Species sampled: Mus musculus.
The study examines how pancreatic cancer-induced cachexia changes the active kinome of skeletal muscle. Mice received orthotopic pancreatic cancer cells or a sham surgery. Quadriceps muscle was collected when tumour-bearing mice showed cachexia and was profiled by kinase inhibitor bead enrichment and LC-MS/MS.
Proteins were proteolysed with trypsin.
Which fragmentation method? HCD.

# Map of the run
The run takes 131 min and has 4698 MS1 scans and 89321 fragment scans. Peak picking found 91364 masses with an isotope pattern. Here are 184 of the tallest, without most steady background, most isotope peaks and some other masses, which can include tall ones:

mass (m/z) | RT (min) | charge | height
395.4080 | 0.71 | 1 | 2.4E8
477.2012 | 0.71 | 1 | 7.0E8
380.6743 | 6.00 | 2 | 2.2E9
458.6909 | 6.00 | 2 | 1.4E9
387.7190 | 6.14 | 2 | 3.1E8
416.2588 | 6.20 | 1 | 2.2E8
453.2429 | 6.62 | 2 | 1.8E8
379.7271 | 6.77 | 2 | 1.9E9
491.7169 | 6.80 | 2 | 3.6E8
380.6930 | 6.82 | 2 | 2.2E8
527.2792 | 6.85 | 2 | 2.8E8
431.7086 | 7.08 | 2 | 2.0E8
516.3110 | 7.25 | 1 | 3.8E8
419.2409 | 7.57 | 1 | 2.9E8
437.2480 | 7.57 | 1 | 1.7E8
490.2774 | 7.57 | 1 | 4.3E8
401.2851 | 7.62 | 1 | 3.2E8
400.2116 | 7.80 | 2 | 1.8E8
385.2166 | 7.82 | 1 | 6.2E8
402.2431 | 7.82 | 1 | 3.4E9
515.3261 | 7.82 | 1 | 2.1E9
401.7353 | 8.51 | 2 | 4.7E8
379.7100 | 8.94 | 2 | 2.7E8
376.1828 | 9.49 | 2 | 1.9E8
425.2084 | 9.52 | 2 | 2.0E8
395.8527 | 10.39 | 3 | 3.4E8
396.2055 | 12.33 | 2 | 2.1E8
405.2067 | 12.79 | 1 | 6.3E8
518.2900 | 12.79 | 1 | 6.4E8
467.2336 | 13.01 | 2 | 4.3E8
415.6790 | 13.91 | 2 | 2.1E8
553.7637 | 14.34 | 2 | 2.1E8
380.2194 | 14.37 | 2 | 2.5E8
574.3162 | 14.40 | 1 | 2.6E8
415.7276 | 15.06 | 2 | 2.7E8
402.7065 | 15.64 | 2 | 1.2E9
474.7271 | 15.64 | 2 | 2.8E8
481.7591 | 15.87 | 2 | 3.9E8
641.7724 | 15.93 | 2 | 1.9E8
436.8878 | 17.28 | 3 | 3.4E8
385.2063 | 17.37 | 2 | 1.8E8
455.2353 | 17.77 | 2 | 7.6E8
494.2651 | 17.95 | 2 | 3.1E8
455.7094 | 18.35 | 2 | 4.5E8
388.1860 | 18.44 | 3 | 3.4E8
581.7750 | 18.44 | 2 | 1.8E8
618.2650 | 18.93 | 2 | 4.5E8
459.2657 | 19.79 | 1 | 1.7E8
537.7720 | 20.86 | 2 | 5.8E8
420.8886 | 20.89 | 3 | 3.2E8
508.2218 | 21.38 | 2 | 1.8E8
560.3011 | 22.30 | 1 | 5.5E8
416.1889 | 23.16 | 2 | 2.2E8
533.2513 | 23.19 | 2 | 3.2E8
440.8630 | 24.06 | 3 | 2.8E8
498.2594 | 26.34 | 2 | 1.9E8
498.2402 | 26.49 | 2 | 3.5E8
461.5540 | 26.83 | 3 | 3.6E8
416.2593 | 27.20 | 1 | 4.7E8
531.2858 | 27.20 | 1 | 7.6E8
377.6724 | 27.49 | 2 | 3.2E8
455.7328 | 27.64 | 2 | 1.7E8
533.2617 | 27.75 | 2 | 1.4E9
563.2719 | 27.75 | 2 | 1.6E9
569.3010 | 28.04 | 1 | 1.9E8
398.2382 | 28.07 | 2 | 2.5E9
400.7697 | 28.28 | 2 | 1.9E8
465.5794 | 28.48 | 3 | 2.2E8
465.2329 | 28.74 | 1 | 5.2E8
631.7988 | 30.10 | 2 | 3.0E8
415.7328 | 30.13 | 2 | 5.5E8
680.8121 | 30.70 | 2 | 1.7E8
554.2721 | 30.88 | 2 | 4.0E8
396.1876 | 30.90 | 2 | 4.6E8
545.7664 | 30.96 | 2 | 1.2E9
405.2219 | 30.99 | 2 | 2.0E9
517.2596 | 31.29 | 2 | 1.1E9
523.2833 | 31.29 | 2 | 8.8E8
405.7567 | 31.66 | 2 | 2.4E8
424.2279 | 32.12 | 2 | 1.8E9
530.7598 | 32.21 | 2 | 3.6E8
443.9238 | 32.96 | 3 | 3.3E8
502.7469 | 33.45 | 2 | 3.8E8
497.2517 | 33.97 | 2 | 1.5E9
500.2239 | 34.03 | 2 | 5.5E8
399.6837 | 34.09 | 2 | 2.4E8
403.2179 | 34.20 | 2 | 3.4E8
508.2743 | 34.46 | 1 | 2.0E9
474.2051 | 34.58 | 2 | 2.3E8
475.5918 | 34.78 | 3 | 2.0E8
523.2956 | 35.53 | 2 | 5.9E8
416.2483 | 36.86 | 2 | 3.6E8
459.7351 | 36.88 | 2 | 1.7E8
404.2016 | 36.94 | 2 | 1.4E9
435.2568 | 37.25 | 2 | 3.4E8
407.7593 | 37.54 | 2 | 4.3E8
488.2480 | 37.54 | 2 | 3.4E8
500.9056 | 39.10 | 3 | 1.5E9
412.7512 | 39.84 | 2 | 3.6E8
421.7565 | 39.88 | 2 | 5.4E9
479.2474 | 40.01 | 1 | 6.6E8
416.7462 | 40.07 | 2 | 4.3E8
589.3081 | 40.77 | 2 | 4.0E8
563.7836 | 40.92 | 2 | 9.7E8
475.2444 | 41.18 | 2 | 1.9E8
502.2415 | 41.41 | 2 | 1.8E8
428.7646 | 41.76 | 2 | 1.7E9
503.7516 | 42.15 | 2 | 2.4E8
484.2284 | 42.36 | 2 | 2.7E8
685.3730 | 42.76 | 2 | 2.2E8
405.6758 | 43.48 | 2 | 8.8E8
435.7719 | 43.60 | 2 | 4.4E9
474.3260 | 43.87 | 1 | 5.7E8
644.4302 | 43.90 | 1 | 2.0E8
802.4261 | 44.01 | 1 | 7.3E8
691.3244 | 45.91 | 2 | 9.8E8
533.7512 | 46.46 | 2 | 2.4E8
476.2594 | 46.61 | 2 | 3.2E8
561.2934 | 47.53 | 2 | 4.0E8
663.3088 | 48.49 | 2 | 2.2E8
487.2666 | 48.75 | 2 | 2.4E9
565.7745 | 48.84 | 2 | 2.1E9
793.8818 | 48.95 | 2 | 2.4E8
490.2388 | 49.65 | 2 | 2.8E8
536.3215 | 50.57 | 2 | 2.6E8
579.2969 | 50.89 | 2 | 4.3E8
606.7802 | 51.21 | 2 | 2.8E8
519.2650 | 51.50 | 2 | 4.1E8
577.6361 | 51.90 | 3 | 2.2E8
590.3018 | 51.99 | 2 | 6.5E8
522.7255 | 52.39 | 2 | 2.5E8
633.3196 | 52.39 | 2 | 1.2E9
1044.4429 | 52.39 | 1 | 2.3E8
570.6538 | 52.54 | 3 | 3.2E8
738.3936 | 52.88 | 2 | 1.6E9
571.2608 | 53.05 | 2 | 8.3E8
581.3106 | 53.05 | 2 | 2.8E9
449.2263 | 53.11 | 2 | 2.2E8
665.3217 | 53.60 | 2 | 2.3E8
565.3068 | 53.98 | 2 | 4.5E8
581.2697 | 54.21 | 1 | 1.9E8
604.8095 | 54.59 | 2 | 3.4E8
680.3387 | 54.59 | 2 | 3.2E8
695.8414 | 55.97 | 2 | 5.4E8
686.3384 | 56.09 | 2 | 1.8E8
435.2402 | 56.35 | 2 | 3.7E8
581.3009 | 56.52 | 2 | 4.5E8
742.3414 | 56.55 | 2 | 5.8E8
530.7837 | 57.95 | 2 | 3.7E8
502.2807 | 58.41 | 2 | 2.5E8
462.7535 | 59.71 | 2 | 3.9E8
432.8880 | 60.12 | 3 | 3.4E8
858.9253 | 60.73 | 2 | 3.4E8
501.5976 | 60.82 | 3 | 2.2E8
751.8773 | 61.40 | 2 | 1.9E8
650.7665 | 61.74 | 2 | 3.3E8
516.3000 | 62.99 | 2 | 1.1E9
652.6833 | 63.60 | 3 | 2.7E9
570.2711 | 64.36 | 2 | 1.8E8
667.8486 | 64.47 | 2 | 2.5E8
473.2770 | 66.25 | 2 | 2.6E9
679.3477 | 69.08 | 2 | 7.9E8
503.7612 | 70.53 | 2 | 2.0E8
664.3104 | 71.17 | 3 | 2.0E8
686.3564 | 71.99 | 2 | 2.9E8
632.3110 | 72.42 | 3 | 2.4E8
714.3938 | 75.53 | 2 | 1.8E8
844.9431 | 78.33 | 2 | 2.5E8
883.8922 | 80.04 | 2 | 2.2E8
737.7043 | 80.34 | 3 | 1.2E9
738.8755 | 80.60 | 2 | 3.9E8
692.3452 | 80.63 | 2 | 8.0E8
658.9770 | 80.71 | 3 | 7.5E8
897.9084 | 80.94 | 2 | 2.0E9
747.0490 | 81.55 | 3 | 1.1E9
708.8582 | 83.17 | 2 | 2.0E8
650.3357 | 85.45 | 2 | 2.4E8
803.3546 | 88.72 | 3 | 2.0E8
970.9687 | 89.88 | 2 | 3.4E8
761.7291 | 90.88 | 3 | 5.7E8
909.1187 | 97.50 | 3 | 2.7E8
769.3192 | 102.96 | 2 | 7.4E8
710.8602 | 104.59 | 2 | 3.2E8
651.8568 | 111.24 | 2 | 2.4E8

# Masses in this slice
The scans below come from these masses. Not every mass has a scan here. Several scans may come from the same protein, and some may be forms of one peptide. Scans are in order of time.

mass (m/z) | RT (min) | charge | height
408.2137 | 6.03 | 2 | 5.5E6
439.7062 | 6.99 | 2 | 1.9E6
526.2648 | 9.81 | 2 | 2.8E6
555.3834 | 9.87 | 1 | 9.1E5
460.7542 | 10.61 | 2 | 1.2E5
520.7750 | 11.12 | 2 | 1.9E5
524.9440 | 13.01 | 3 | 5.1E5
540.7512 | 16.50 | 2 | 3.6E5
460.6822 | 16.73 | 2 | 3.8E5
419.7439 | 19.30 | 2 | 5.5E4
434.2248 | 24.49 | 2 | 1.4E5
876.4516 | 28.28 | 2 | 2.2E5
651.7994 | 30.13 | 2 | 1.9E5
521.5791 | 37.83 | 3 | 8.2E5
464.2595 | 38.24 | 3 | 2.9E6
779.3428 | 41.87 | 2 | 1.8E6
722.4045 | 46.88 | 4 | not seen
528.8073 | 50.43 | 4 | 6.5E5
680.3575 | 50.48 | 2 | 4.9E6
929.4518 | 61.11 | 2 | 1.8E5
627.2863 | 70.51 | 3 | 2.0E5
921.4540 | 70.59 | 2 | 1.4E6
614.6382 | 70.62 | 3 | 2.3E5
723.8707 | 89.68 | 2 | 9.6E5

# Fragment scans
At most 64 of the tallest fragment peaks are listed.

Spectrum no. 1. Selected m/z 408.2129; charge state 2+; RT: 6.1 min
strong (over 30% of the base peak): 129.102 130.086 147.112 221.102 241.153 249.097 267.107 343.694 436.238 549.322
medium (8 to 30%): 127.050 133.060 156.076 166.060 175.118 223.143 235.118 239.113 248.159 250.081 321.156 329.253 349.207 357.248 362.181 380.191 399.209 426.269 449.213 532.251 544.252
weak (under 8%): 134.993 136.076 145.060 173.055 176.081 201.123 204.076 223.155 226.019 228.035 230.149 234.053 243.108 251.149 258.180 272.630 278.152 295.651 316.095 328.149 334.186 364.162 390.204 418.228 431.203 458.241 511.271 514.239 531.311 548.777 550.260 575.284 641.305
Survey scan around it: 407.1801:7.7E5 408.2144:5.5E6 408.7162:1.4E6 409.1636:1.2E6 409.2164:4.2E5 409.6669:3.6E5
Fragment ions:
- 129.102: y1-H2O
- 130.086: y1-NH3
- 147.112: y1
- 201.123: int(IS)
- 223.155: int(HI-CO)
- 230.149: y2-H2O
- 239.113: a2
- 248.159: y2
- 249.097: b2-H2O
- 251.149: int(HI)
- 267.107: b2
- 343.694: y6++
- 349.207: y3
- 362.181: b3-H2O
- 380.191: b3
- 399.209: precursor-H2O++
- 418.228: y4-H2O
- 436.238: y4
- 449.213: b4-H2O
- 531.311: y5-H2O
- 549.322: y5
- 550.260: b5-H2O
Top hit: EHISTTK, high

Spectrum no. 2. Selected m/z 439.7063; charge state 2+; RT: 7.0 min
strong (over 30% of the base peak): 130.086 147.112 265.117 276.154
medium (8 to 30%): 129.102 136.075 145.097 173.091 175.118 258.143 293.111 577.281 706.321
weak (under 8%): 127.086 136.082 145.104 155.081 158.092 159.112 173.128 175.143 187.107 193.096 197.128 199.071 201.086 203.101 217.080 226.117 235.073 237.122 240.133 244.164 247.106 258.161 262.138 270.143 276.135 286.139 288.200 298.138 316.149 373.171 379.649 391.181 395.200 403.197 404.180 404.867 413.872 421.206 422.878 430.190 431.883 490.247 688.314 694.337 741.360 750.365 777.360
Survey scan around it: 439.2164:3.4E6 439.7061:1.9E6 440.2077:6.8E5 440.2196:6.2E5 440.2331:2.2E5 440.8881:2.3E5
Fragment ions:
- 129.102: y1-H2O
- 130.086: y1-NH3
- 145.097: a2
- 147.112: y1
- 155.081: b2-H2O
- 159.112: int(SV-CO)
- 173.091: b2
- 187.107: int(SV)
- 199.071: int(ES-H2O)
- 201.086: int(AE)
- 217.080: int(ES)
- 262.138: y2
- 298.138: int(ESV-H2O)
- 316.149: int(ESV)
- 373.171: y3-H2O
- 391.181: y3
- 490.247: y4
- 577.281: y5
- 688.314: y6-H2O
- 706.321: y6
- 777.360: y7
Top hit: TAESVEDK, high

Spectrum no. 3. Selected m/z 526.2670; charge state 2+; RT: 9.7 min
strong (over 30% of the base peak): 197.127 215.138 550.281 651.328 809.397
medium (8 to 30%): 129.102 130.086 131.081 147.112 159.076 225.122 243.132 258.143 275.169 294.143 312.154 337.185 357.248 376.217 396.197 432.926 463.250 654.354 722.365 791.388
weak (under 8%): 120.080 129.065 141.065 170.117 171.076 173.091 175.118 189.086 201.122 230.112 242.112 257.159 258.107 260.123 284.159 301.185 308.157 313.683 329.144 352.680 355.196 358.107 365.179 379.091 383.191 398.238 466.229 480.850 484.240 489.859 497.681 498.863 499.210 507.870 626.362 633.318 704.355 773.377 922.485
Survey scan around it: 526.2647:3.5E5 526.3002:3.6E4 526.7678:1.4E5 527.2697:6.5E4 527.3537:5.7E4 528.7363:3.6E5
Fragment ions:
- 129.102: y1-H2O
- 130.086: y1-NH3
- 131.081: int(SA-CO)
- 141.065: int(SA-H2O)
- 147.112: y1
- 159.076: int(SA)
- 171.076: int(TS-H2O)
- 173.091: int(AT)
- 189.086: int(TS)
- 201.122: int(LS)
- 215.138: a2
- 225.122: b2-H2O
- 230.112: int(TQ)
- 242.112: int(SAT-H2O)
- 243.132: b2
- 257.159: y2-H2O
- 258.143: y2-NH3
- 260.123: int(SAT)
- 275.169: y2
- 312.154: b3-H2O
- 352.680: y7-H2O++
- 376.217: y3
- 383.191: b4-H2O
- 396.197: y8-H2O++
- 463.250: y4
- 484.240: b5-H2O
- 550.281: y5
- 633.318: y6-H2O
- 651.328: y6
- 704.355: y7-H2O
- 722.365: y7
- 791.388: y8-H2O
- 809.397: y8
- 922.485: y9
Top hit: ELSATSSTQK, high

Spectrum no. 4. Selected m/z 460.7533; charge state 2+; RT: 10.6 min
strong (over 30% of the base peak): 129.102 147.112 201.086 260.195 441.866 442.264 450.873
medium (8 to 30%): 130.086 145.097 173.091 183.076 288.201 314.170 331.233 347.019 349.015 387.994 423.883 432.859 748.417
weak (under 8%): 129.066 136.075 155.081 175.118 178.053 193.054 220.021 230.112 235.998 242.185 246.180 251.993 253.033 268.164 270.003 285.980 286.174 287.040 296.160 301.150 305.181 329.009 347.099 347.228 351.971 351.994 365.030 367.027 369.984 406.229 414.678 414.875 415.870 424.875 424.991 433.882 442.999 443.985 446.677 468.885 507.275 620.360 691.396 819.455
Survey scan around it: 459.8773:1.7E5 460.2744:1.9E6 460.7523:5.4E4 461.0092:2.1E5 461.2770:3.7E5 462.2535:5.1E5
Fragment ions:
- 129.102: y1-H2O
- 130.086: y1-NH3
- 145.097: a2
- 147.112: y1
- 155.081: b2-H2O
- 173.091: b2
- 230.112: b3
- 268.164: int(AIT-H2O)
- 286.174: int(AIT)
- 301.150: b4
- 305.181: y3
- 406.229: y4
- 507.275: y5
- 620.360: y6
- 691.396: y7
- 748.417: y8
- 819.455: y9
Top hit: TAGAITTGTK, high

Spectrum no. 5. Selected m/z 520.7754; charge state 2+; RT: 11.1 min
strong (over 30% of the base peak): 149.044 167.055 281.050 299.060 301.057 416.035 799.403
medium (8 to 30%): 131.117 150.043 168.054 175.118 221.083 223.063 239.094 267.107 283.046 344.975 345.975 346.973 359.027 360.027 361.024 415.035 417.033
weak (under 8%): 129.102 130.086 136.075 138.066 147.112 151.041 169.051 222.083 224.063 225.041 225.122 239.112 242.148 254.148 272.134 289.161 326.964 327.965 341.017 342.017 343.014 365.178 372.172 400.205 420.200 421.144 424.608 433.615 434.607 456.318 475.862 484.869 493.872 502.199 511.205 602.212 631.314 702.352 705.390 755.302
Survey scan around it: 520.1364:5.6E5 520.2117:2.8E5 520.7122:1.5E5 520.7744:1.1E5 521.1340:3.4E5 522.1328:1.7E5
Fragment ions:
- 175.118: y1
- 225.122: b2-NH3
- 242.148: b2
- 400.205: y7++
- 631.314: y5
- 702.352: y6
- 799.403: y7
Top hit: IQPAQEQAR, low

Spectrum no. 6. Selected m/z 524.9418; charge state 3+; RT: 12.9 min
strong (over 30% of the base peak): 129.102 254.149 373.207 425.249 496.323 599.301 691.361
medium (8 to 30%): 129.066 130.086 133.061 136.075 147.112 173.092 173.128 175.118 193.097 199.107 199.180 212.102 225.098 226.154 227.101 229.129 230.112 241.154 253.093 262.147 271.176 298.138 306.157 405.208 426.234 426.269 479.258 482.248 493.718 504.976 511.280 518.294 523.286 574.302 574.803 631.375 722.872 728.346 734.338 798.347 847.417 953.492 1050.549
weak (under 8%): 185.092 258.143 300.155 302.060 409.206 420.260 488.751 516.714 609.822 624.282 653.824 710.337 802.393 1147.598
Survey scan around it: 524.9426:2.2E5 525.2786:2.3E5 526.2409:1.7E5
Fragment ions:
- 129.102: y1-H2O
- 130.086: y1-NH3
- 147.112: y1
- 226.154: b2
- 258.143: y2-H2O
- 262.147: b5++
- 298.138: int(PEA)
- 300.155: y5++
- 373.207: y3
- 409.206: b4-NH3
- 420.260: int(PPPK)
- 426.234: b4
- 479.258: b9-NH3++
- 482.248: y13+++
- 523.286: b5
- 574.302: y10++
- 574.803: y10++ 13C
- 599.301: y5
- 609.822: y11++
- 710.337: y6-H2O
- 722.872: y13++
- 728.346: y6
- 953.492: y8
- 1050.549: y9
- 1147.598: y10
Top hit: KPEAPPPKEPEPEK, high

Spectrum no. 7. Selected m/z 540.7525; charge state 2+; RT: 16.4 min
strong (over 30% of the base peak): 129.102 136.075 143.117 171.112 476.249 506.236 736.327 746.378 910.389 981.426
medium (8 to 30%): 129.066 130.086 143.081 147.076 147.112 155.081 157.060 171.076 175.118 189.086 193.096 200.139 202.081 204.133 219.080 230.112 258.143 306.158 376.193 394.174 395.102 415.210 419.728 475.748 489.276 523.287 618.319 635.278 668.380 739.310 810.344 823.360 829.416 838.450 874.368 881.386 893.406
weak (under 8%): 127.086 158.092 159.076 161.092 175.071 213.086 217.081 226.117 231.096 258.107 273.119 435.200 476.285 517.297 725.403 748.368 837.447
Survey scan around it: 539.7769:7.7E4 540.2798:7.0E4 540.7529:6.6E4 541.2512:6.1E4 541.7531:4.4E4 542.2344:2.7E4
Fragment ions:
- 143.117: a2
- 147.076: int(SS-CO)
- 157.060: int(SS-H2O)
- 158.092: y1-NH3
- 159.076: int(AS)
- 161.092: int(ST-CO)
- 171.076: int(ST-H2O)
- 171.112: b2
- 175.071: int(SS)
- 175.118: y1
- 189.086: int(ST)
- 213.086: int(TE-H2O)
- 231.096: int(TE)
- 258.143: b3
- 306.158: y2
- 435.200: y3
- 506.236: y4
- 635.278: y5
- 736.327: y6
- 823.360: y7
- 910.389: y8
- 981.426: y9
Top hit: VASSTEAEMR, high

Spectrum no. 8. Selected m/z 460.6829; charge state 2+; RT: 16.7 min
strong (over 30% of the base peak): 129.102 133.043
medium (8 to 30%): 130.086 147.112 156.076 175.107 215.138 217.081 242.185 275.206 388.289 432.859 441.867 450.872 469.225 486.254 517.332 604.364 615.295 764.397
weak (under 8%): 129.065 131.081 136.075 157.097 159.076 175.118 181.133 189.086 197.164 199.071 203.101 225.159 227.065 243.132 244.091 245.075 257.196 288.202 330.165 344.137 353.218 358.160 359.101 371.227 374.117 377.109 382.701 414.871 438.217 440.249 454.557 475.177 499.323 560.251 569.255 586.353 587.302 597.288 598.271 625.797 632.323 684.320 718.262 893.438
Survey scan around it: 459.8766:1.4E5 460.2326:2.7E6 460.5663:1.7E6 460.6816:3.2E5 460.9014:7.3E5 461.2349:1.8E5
Fragment ions:
- 156.076: y1
- 175.107: a2
- 203.101: b2
- 344.137: y3
- 475.177: y4
- 718.262: y6
Top hit: TTDQMGMH, low

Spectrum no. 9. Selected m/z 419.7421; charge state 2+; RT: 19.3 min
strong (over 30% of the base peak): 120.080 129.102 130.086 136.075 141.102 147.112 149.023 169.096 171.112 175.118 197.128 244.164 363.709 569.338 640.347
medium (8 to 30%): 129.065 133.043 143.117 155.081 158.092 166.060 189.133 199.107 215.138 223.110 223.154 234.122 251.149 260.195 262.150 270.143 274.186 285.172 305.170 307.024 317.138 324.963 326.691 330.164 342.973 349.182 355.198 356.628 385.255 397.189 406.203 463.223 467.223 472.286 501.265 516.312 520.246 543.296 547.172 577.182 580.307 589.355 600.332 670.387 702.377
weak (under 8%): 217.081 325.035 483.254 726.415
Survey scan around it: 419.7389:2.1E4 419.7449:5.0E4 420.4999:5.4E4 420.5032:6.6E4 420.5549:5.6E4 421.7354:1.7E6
Fragment ions:
- 141.102: a2
- 169.096: b2
- 189.133: y1
- 270.143: b3
- 285.172: y5++
- 326.691: y6-H2O++
- 349.182: b4-H2O
- 385.255: y3
- 472.286: y4
- 569.338: y5
- 670.387: y6
Top hit: APTPSPVR[Methyl], low

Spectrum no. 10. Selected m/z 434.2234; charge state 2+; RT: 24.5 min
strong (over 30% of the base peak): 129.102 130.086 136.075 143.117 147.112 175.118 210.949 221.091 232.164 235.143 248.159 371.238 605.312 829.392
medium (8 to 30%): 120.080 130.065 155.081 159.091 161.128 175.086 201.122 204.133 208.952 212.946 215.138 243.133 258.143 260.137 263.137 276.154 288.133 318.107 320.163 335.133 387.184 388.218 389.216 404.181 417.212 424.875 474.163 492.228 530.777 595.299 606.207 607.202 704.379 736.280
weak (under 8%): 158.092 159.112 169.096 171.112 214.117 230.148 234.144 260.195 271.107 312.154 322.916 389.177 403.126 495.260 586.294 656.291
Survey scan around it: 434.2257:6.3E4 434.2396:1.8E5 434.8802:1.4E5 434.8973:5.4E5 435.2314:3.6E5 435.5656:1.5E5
Fragment ions:
- 129.102: y1-H2O
- 130.086: y1-NH3
- 136.075: imm. Y
- 147.112: y1
- 235.143: a2
- 258.143: y2-H2O
- 263.137: b2
- 276.154: y2
- 387.184: y3-H2O
- 492.228: y4
- 605.312: y5
- 704.379: y6
Top hit: YVISEEK, high

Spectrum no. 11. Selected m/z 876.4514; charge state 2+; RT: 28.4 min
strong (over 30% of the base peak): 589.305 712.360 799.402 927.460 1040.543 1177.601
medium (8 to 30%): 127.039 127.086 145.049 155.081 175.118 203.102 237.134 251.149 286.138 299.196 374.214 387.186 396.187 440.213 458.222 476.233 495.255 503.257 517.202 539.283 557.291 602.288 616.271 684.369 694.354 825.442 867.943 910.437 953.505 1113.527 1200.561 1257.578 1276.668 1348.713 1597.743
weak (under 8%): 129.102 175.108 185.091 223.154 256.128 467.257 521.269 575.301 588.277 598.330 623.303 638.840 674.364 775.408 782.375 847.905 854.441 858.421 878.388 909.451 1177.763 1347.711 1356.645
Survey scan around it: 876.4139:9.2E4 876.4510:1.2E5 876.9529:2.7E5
Fragment ions:
- 175.108: a2
- 175.118: y1
- 185.091: b2-H2O
- 203.102: b2
- 223.154: int(HI-CO)
- 237.134: int(VH)
- 251.149: int(HI)
- 286.138: b3-H2O
- 374.214: y3
- 387.186: b4-H2O
- 458.222: b5-H2O
- 476.233: b5
- 503.257: y4
- 557.291: b6-H2O
- 575.301: b6
- 589.305: y10++
- 638.840: y11++
- 674.364: y12++
- 684.369: a7
- 694.354: b7-H2O
- 712.360: b7
- 775.408: y14++
- 782.375: y7-NH3
- 799.402: y7
- 825.442: b8
- 867.943: precursor-NH3++
- 909.451: y8-H2O
- 910.437: y8-NH3
- 927.460: y8
- 953.505: b9
- 1040.543: y9
- 1177.601: y10
- 1276.668: y11
- 1347.711: y12
- 1348.713: y12 13C
Top hit: TTTTAVHIQPAQEQAR, high

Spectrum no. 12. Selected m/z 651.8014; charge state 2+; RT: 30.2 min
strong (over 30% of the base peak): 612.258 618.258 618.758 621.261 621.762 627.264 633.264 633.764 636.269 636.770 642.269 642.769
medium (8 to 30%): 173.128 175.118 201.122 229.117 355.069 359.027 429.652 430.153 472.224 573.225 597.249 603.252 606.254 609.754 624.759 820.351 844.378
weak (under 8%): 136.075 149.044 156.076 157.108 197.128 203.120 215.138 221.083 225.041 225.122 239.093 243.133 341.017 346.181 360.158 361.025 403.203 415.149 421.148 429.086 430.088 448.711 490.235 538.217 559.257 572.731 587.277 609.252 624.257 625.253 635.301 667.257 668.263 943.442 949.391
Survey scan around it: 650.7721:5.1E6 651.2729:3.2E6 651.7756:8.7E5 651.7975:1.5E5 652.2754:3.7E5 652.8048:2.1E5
Fragment ions:
- 156.076: y1
- 201.122: a2
- 229.117: b2
- 360.158: b3
- 472.224: y8++
- 587.277: y10++
- 625.253: y5-NH3
- 844.378: y7
- 943.442: y8
Top hit: EVMVTTQEQTH, low

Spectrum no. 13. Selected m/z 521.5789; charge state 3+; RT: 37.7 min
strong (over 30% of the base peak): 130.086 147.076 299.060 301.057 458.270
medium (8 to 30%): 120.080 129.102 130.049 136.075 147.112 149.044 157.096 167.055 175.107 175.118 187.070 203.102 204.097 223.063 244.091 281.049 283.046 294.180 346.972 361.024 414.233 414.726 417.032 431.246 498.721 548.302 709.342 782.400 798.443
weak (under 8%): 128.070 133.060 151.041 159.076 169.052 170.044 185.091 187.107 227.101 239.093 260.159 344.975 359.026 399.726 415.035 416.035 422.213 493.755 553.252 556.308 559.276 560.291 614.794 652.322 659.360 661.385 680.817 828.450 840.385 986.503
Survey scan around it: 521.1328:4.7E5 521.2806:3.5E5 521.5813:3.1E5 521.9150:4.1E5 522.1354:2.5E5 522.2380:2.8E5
Fragment ions:
- 129.102: y1-H2O
- 130.086: y1-NH3
- 147.112: y1
- 175.107: a2
- 185.091: b2-H2O
- 203.102: b2
- 399.726: y7++
- 493.755: y9++
- 548.302: y5
- 559.276: y10++
- 614.794: y11-NH3++
- 661.385: y6
- 680.817: y12++
- 798.443: y7
- 986.503: y9
Top hit: TTDQMGMHISSQVK, high

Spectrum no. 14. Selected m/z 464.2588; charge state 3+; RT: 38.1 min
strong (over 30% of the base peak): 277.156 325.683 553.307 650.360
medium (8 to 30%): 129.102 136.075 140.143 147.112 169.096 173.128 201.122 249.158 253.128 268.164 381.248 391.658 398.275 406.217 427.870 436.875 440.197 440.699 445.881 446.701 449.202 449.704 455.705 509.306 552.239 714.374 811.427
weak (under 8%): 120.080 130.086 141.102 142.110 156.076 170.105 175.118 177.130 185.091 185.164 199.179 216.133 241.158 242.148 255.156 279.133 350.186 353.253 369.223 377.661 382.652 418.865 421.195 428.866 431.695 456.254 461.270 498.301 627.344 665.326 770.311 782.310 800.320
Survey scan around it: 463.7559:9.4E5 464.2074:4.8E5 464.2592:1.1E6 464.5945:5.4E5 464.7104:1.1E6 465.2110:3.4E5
Fragment ions:
- 129.102: y1-H2O
- 130.086: y1-NH3
- 141.102: a2
- 147.112: y1
- 169.096: b2
- 268.164: b3
- 353.253: a4
- 381.248: b4
- 406.217: y7++
- 498.301: y4
- 509.306: b5
- 552.239: int(PSETH)
- 553.307: y10-H2O++
- 627.344: y5
- 665.326: int(PSETHI)
- 714.374: y6
- 811.427: y7
Top hit: PAVIQAPSETHIK, high

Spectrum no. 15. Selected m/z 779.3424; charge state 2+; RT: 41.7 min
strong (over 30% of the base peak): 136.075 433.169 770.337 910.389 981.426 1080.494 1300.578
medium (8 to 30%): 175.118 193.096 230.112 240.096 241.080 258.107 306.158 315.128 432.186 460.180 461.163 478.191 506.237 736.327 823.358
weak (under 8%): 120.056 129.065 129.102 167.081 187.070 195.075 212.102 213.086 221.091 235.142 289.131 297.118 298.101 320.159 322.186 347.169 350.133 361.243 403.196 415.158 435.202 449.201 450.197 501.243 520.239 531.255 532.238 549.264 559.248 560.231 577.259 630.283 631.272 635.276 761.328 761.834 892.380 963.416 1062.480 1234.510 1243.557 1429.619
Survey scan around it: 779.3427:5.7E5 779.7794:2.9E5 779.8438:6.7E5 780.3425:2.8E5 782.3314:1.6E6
Compared with scan 7, this peptide measures about 477.18 Da heavier. The peaks in common include scan 7's y2, y3, y4, y5, y6, y7, y8 and y9.
Fragment ions:
- 136.075: imm. Y
- 175.118: y1
- 187.070: int(EG)
- 193.096: int(GY-CO)
- 221.091: int(GY)
- 230.112: a2
- 240.096: b2-H2O
- 241.080: b2-NH3
- 258.107: b2
- 289.131: y2-NH3
- 297.118: b3-H2O
- 298.101: b3-NH3
- 306.158: y2
- 315.128: b3
- 320.159: int(GYV)
- 350.133: int(EGY)
- 435.202: y3
- 449.201: int(EGYV)
- 450.197: a4
- 460.180: b4-H2O
- 461.163: b4-NH3
- 478.191: b4
- 506.237: y4
- 532.238: y10-NH3++
- 549.264: a5
- 559.248: b5-H2O
- 560.231: b5-NH3
- 577.259: b5
- 630.283: b6-H2O
- 631.272: b6-NH3
- 635.276: y5
- 736.327: y6
- 770.337: precursor-H2O++
- 823.358: y7
- 892.380: y8-H2O
- 910.389: y8
- 963.416: y9-H2O
- 981.426: y9
- 1062.480: y10-H2O
- 1080.494: y10
- 1234.510: b12-H2O
- 1243.557: y11
- 1300.578: y12
- 1429.619: y13
Top hit: QEGYVASSTEAEMR, high

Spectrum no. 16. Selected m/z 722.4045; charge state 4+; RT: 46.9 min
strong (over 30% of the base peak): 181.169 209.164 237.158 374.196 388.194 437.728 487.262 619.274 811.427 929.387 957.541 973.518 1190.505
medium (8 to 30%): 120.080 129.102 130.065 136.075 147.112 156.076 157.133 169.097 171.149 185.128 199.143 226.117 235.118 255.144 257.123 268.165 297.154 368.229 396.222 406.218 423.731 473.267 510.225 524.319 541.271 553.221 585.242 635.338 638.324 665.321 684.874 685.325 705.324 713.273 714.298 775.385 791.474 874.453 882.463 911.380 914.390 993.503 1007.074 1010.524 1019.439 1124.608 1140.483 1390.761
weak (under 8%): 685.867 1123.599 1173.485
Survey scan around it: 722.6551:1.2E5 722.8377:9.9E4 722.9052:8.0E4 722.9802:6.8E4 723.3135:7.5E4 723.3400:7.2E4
Against scan 14, this peptide measures about 1495.83 Da heavier. Recurring here: that scan's y1, y7 and y7++.
Fragment ions:
- 129.102: y1-H2O
- 147.112: y1
- 268.165: int(PAV)
- 297.154: int(PQA)
- 388.194: b7++
- 396.222: int(VPQA)
- 406.218: y7++
- 437.728: b8++
- 487.262: b9++
- 524.319: int(PQAVK)
- 541.271: b5
- 635.338: b12++
- 638.324: b6
- 665.321: int(PSETHI)
- 684.874: b13++
- 775.385: b7
- 811.427: y7
- 874.453: b8
- 882.463: y8
- 957.541: y18++
- 973.518: b9
- 993.503: y9-NH3
- 1007.074: y19++
- 1010.524: y9
- 1123.599: y10
- 1124.608: y10 13C
- 1390.761: y13
Top hit: RPASEPHVVPQAVKPAVIQAPSETHIK, high

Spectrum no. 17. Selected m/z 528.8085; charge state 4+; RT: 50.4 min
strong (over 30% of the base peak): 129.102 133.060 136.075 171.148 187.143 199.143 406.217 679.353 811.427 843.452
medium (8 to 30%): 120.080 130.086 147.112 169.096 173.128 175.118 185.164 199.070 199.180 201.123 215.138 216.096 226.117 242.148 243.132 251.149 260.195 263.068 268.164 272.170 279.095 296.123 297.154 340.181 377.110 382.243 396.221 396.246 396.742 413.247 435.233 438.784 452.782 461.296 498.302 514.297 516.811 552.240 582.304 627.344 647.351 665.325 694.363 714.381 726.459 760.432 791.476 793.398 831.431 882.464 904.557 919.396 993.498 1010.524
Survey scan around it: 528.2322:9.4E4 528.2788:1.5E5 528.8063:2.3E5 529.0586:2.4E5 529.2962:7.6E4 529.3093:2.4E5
Relative to scan 14, this peptide measures about 721.45 Da heavier. The peaks in common include scan 14's y1, y4, y5, y6, y7 and y7++.
Fragment ions:
- 129.102: y1-H2O
- 130.086: y1-NH3
- 147.112: y1
- 171.148: a2
- 199.143: b2
- 260.195: y2
- 268.164: int(PAV)
- 297.154: int(PQA)
- 396.221: int(VPQA)
- 406.217: y7++
- 498.302: y4
- 552.240: int(PSETH)
- 627.344: y5
- 665.325: int(PSETHI)
- 714.381: y6
- 811.427: y7
- 882.464: y8
- 993.498: y9-NH3
- 1010.524: y9
Top hit: VVPQAVKPAVIQAPSETHIK, high

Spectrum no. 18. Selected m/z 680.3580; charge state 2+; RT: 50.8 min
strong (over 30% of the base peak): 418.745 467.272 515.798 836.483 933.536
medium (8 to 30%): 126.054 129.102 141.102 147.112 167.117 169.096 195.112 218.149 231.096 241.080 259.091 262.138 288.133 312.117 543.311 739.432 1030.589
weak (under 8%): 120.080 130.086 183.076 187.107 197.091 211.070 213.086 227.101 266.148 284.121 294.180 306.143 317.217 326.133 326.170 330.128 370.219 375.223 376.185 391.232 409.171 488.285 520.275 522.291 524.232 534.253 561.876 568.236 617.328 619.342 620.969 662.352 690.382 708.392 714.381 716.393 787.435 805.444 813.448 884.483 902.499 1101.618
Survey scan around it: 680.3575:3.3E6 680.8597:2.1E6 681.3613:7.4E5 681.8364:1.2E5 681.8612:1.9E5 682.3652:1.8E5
Fragment ions:
- 129.102: y1-H2O
- 130.086: y1-NH3
- 141.102: int(AP-CO)
- 147.112: y1
- 167.117: int(PP-CO)
- 169.096: int(AP)
- 195.112: int(PP)
- 218.149: y2
- 227.101: int(PE)
- 231.096: a2
- 241.080: b2-H2O
- 259.091: b2
- 266.148: int(APP)
- 294.180: int(PPV)
- 312.117: b3-H2O
- 317.217: y3
- 326.170: int(VPE)
- 330.128: b3
- 370.219: y7++
- 391.232: int(PPPV)
- 409.171: b4-H2O
- 418.745: y8++
- 467.272: y9++
- 488.285: int(PPPPV)
- 515.798: y10++
- 520.275: int(PPVPE)
- 522.291: int(PVPEV)
- 524.232: b5
- 543.311: y5
- 617.328: int(PPPVPE)
- 619.342: int(PPVPEV)
- 739.432: y7
- 836.483: y8
- 933.536: y9
- 1030.589: y10
- 1101.618: y11
Top hit: EEAPPPPVPEVAK, high

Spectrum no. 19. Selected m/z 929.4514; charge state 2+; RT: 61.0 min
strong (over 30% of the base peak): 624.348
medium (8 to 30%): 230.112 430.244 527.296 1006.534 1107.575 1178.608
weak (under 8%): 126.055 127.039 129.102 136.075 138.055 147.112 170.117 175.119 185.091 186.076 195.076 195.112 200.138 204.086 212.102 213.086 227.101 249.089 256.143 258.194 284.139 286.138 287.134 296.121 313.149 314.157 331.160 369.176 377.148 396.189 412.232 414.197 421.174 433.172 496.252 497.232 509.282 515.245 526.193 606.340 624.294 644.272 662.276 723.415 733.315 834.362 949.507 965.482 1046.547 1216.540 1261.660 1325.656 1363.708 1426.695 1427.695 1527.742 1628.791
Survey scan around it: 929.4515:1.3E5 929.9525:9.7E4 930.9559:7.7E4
Fragment ions:
- 129.102: y1-H2O
- 147.112: y1
- 195.112: int(PP)
- 212.102: b2-H2O
- 213.086: b2-NH3
- 227.101: int(PE)
- 230.112: b2
- 249.089: int(TM[Oxidation])
- 256.143: int(PW-CO)
- 284.139: int(PW)
- 313.149: b3-H2O
- 331.160: b3
- 377.148: int(M[Oxidation]ATG)
- 412.232: y3-H2O
- 414.197: b4-H2O
- 421.174: int(TTM[Oxidation]A)
- 430.244: y3
- 509.282: y4-H2O
- 515.245: b5-H2O
- 527.296: y4
- 624.348: y5
- 662.276: b6-H2O
- 723.415: y6
- 733.315: b7-H2O
- 834.362: b8-H2O
- 949.507: y8
- 1006.534: y9
- 1107.575: y10
- 1178.608: y11
- 1216.540: b12-H2O
- 1325.656: y12
- 1426.695: y13
- 1427.695: y13 13C
- 1527.742: y14
- 1628.791: y15
Top hit: TQTTTM[Oxidation]ATGPEVPPPWK, high

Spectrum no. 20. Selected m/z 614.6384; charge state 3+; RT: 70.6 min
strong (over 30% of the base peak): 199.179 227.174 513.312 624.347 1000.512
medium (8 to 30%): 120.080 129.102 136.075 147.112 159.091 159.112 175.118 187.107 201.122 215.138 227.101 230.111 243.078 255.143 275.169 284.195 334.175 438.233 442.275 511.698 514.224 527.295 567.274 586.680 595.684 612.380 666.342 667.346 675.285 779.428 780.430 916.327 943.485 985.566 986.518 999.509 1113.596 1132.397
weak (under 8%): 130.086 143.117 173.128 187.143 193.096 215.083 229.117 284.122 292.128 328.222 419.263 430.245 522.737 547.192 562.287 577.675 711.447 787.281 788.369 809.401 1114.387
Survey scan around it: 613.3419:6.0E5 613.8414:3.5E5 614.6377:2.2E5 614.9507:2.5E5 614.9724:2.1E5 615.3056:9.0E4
Relative to scan 19, this peptide measures about 15.99 Da lighter. The peaks in common include scan 19's b2, y1, y3, y4 and y5.
Fragment ions:
- 129.102: y1-H2O
- 130.086: y1-NH3
- 147.112: y1
- 159.091: imm. W
- 230.111: b2
- 430.245: y3
- 527.295: y4
- 624.347: y5
Top hit: TQTTTMATGPEVPPPWK, fairly high
Likely co-fragmented peptide: ILGYIVEYQK [z=2] - b2 227.174, y2 275.169, b3 284.195, y3 438.233, y4 567.274, y5 666.342, y6 779.428, y8 999.509

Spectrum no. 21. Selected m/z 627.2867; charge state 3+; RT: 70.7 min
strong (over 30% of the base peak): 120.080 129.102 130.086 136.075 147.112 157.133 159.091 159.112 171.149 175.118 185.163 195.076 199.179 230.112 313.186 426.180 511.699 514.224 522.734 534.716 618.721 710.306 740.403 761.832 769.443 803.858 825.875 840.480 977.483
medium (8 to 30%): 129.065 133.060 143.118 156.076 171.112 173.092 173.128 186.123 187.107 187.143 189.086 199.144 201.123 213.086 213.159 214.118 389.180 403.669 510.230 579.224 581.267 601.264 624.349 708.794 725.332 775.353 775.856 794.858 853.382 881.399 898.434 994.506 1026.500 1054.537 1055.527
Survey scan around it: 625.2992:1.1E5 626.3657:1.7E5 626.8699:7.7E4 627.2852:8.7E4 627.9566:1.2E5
Fragment ions:
- 129.102: y1-H2O
- 130.086: y1-NH3
- 147.112: y1
- 159.091: imm. W
- 213.086: b2-NH3
- 230.112: b2
- 514.224: y9-NH3++
- 624.349: y5
- 775.353: y14++
- 775.856: y14++ 13C
- 825.875: y15++
- 881.399: y16-NH3++
Top hit: TQTTTMATGPEVPPPWK + a calcium ion in place of two protons (+37.947 Da) (site open), low

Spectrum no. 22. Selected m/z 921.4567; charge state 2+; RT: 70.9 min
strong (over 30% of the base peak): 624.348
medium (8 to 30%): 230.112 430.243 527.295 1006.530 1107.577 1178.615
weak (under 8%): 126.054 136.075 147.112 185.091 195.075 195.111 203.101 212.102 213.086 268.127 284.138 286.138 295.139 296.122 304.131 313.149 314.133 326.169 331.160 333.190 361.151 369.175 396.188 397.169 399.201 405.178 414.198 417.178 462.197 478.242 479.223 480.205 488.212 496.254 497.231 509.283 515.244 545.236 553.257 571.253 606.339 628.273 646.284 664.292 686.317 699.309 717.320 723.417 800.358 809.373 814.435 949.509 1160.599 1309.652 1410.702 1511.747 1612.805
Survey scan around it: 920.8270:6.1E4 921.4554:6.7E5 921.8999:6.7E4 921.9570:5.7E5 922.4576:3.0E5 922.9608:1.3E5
The same neutral mass as scan 20, in a different charge state and at about the same time. The peaks in common include that scan's b2, y1, y3, y4 and y5.
Fragment ions:
- 147.112: y1
- 185.091: int(TT-H2O)
- 195.111: int(PP)
- 203.101: int(TT)
- 212.102: b2-H2O
- 213.086: b2-NH3
- 230.112: b2
- 284.138: int(PW)
- 304.131: int(TMA)
- 313.149: b3-H2O
- 314.133: b3-NH3
- 326.169: int(PEV)
- 331.160: b3
- 333.190: y2
- 361.151: int(MATG)
- 405.178: int(TTMA)
- 414.198: b4-H2O
- 430.243: y3
- 478.242: int(PPPW)
- 509.283: y4-H2O
- 515.244: b5-H2O
- 527.295: y4
- 624.348: y5
- 646.284: b6-H2O
- 664.292: b6
- 717.320: b7-H2O
- 723.417: y6
- 949.509: y8
- 1006.530: y9
- 1107.577: y10
- 1160.599: y11-H2O
- 1178.615: y11
- 1309.652: y12
- 1410.702: y13
- 1511.747: y14
- 1612.805: y15
Top hit: TQTTTMATGPEVPPPWK, high

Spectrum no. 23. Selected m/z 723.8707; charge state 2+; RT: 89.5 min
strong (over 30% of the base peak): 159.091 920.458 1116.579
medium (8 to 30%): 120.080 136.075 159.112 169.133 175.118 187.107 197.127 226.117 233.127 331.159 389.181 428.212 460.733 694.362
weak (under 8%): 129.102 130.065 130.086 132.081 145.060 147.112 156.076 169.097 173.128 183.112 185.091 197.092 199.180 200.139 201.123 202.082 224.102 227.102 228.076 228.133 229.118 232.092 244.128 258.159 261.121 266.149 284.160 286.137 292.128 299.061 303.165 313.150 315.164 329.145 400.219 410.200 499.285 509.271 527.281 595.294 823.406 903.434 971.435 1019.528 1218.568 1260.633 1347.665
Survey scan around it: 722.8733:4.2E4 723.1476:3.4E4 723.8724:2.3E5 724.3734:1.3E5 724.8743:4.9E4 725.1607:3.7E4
Fragment ions:
- 120.080: imm. F
- 145.060: int(SG)
- 159.091: imm. W
- 159.112: a2
- 169.097: b2-H2O
- 169.133: int(PV-CO)
- 175.118: y1
- 185.091: int(SP)
- 187.107: b2
- 197.127: int(PV)
- 201.123: int(EV-CO)
- 226.117: b3-H2O
- 227.102: int(PE)
- 229.118: int(EV)
- 232.092: int(SGS)
- 244.128: b3
- 266.149: int(SPV-H2O)
- 284.160: int(SPV)
- 303.165: a4
- 313.150: b4-H2O
- 329.145: int(SGSP)
- 331.159: b4
- 400.219: a5
- 410.200: b5-H2O
- 428.212: b5
- 460.733: y7++
- 499.285: a6
- 509.271: b6-H2O
- 527.281: b6
- 595.294: y4
- 694.362: y5
- 823.406: y6
- 903.434: y7-NH3
- 920.458: y7
- 1019.528: y8
- 1116.579: y9
- 1260.633: y11
- 1347.665: y12
Top hit: VSGSPVPEVSWFR, high

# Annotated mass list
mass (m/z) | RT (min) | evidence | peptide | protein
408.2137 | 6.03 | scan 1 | EHISTTK | Ttn
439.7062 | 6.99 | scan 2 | TAESVEDK | a variant or close relative of Ttn
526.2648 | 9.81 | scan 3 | ELSATSSTQK | Ttn
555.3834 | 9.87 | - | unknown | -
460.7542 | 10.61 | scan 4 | TAGAITTGTK | Ttn
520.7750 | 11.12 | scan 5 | IQPAQEQAR (uncertain) | Ttn, if the peptide is right
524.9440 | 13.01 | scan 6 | KPEAPPPKEPEPEK | a variant or close relative of Ttn
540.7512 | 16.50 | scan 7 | VASSTEAEMR | Ttn
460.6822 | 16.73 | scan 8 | TTDQMGMH (uncertain) | Ttn, if the peptide is right
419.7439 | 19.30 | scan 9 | APTPSPVR[Methyl] (only a guess) | Ttn, if the peptide is right
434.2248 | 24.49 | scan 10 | YVISEEK | a variant or close relative of Ttn
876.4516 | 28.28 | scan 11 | TTTTAVHIQPAQEQAR | Ttn
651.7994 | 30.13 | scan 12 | EVMVTTQEQTH (uncertain) | Ttn, if the peptide is right
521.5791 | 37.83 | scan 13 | TTDQMGMHISSQVK | Ttn
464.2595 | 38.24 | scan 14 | PAVIQAPSETHIK | Ttn
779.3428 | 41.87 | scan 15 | QEGYVASSTEAEMR | Ttn
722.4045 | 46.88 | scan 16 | RPASEPHVVPQAVKPAVIQAPSETHIK | Ttn
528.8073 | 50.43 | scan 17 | VVPQAVKPAVIQAPSETHIK | Ttn
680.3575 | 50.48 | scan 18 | EEAPPPPVPEVAK | a variant or close relative of Ttn
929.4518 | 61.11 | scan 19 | TQTTTM[Oxidation]ATGPEVPPPWK | Ttn
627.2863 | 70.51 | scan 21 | TQTTTMATGPEVPPPWK + a calcium ion in place of two protons (+37.947 Da) (site open) (only a guess) | Ttn, if the peptide is right
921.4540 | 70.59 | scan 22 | TQTTTMATGPEVPPPWK | Ttn
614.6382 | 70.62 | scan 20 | TQTTTMATGPEVPPPWK | Ttn
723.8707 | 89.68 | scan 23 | VSGSPVPEVSWFR | Ttn

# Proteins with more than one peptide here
- Scans 1, 2, 3, 4, 6, 7, 10, 11, 13, 14, 15, 16, 17, 18, 19, 20, 22 and 23: 16 peptides of Titin (Ttn, A2ASS6) or of its close relatives. Scans 5, 8, 9, 12 and 21 may belong here too.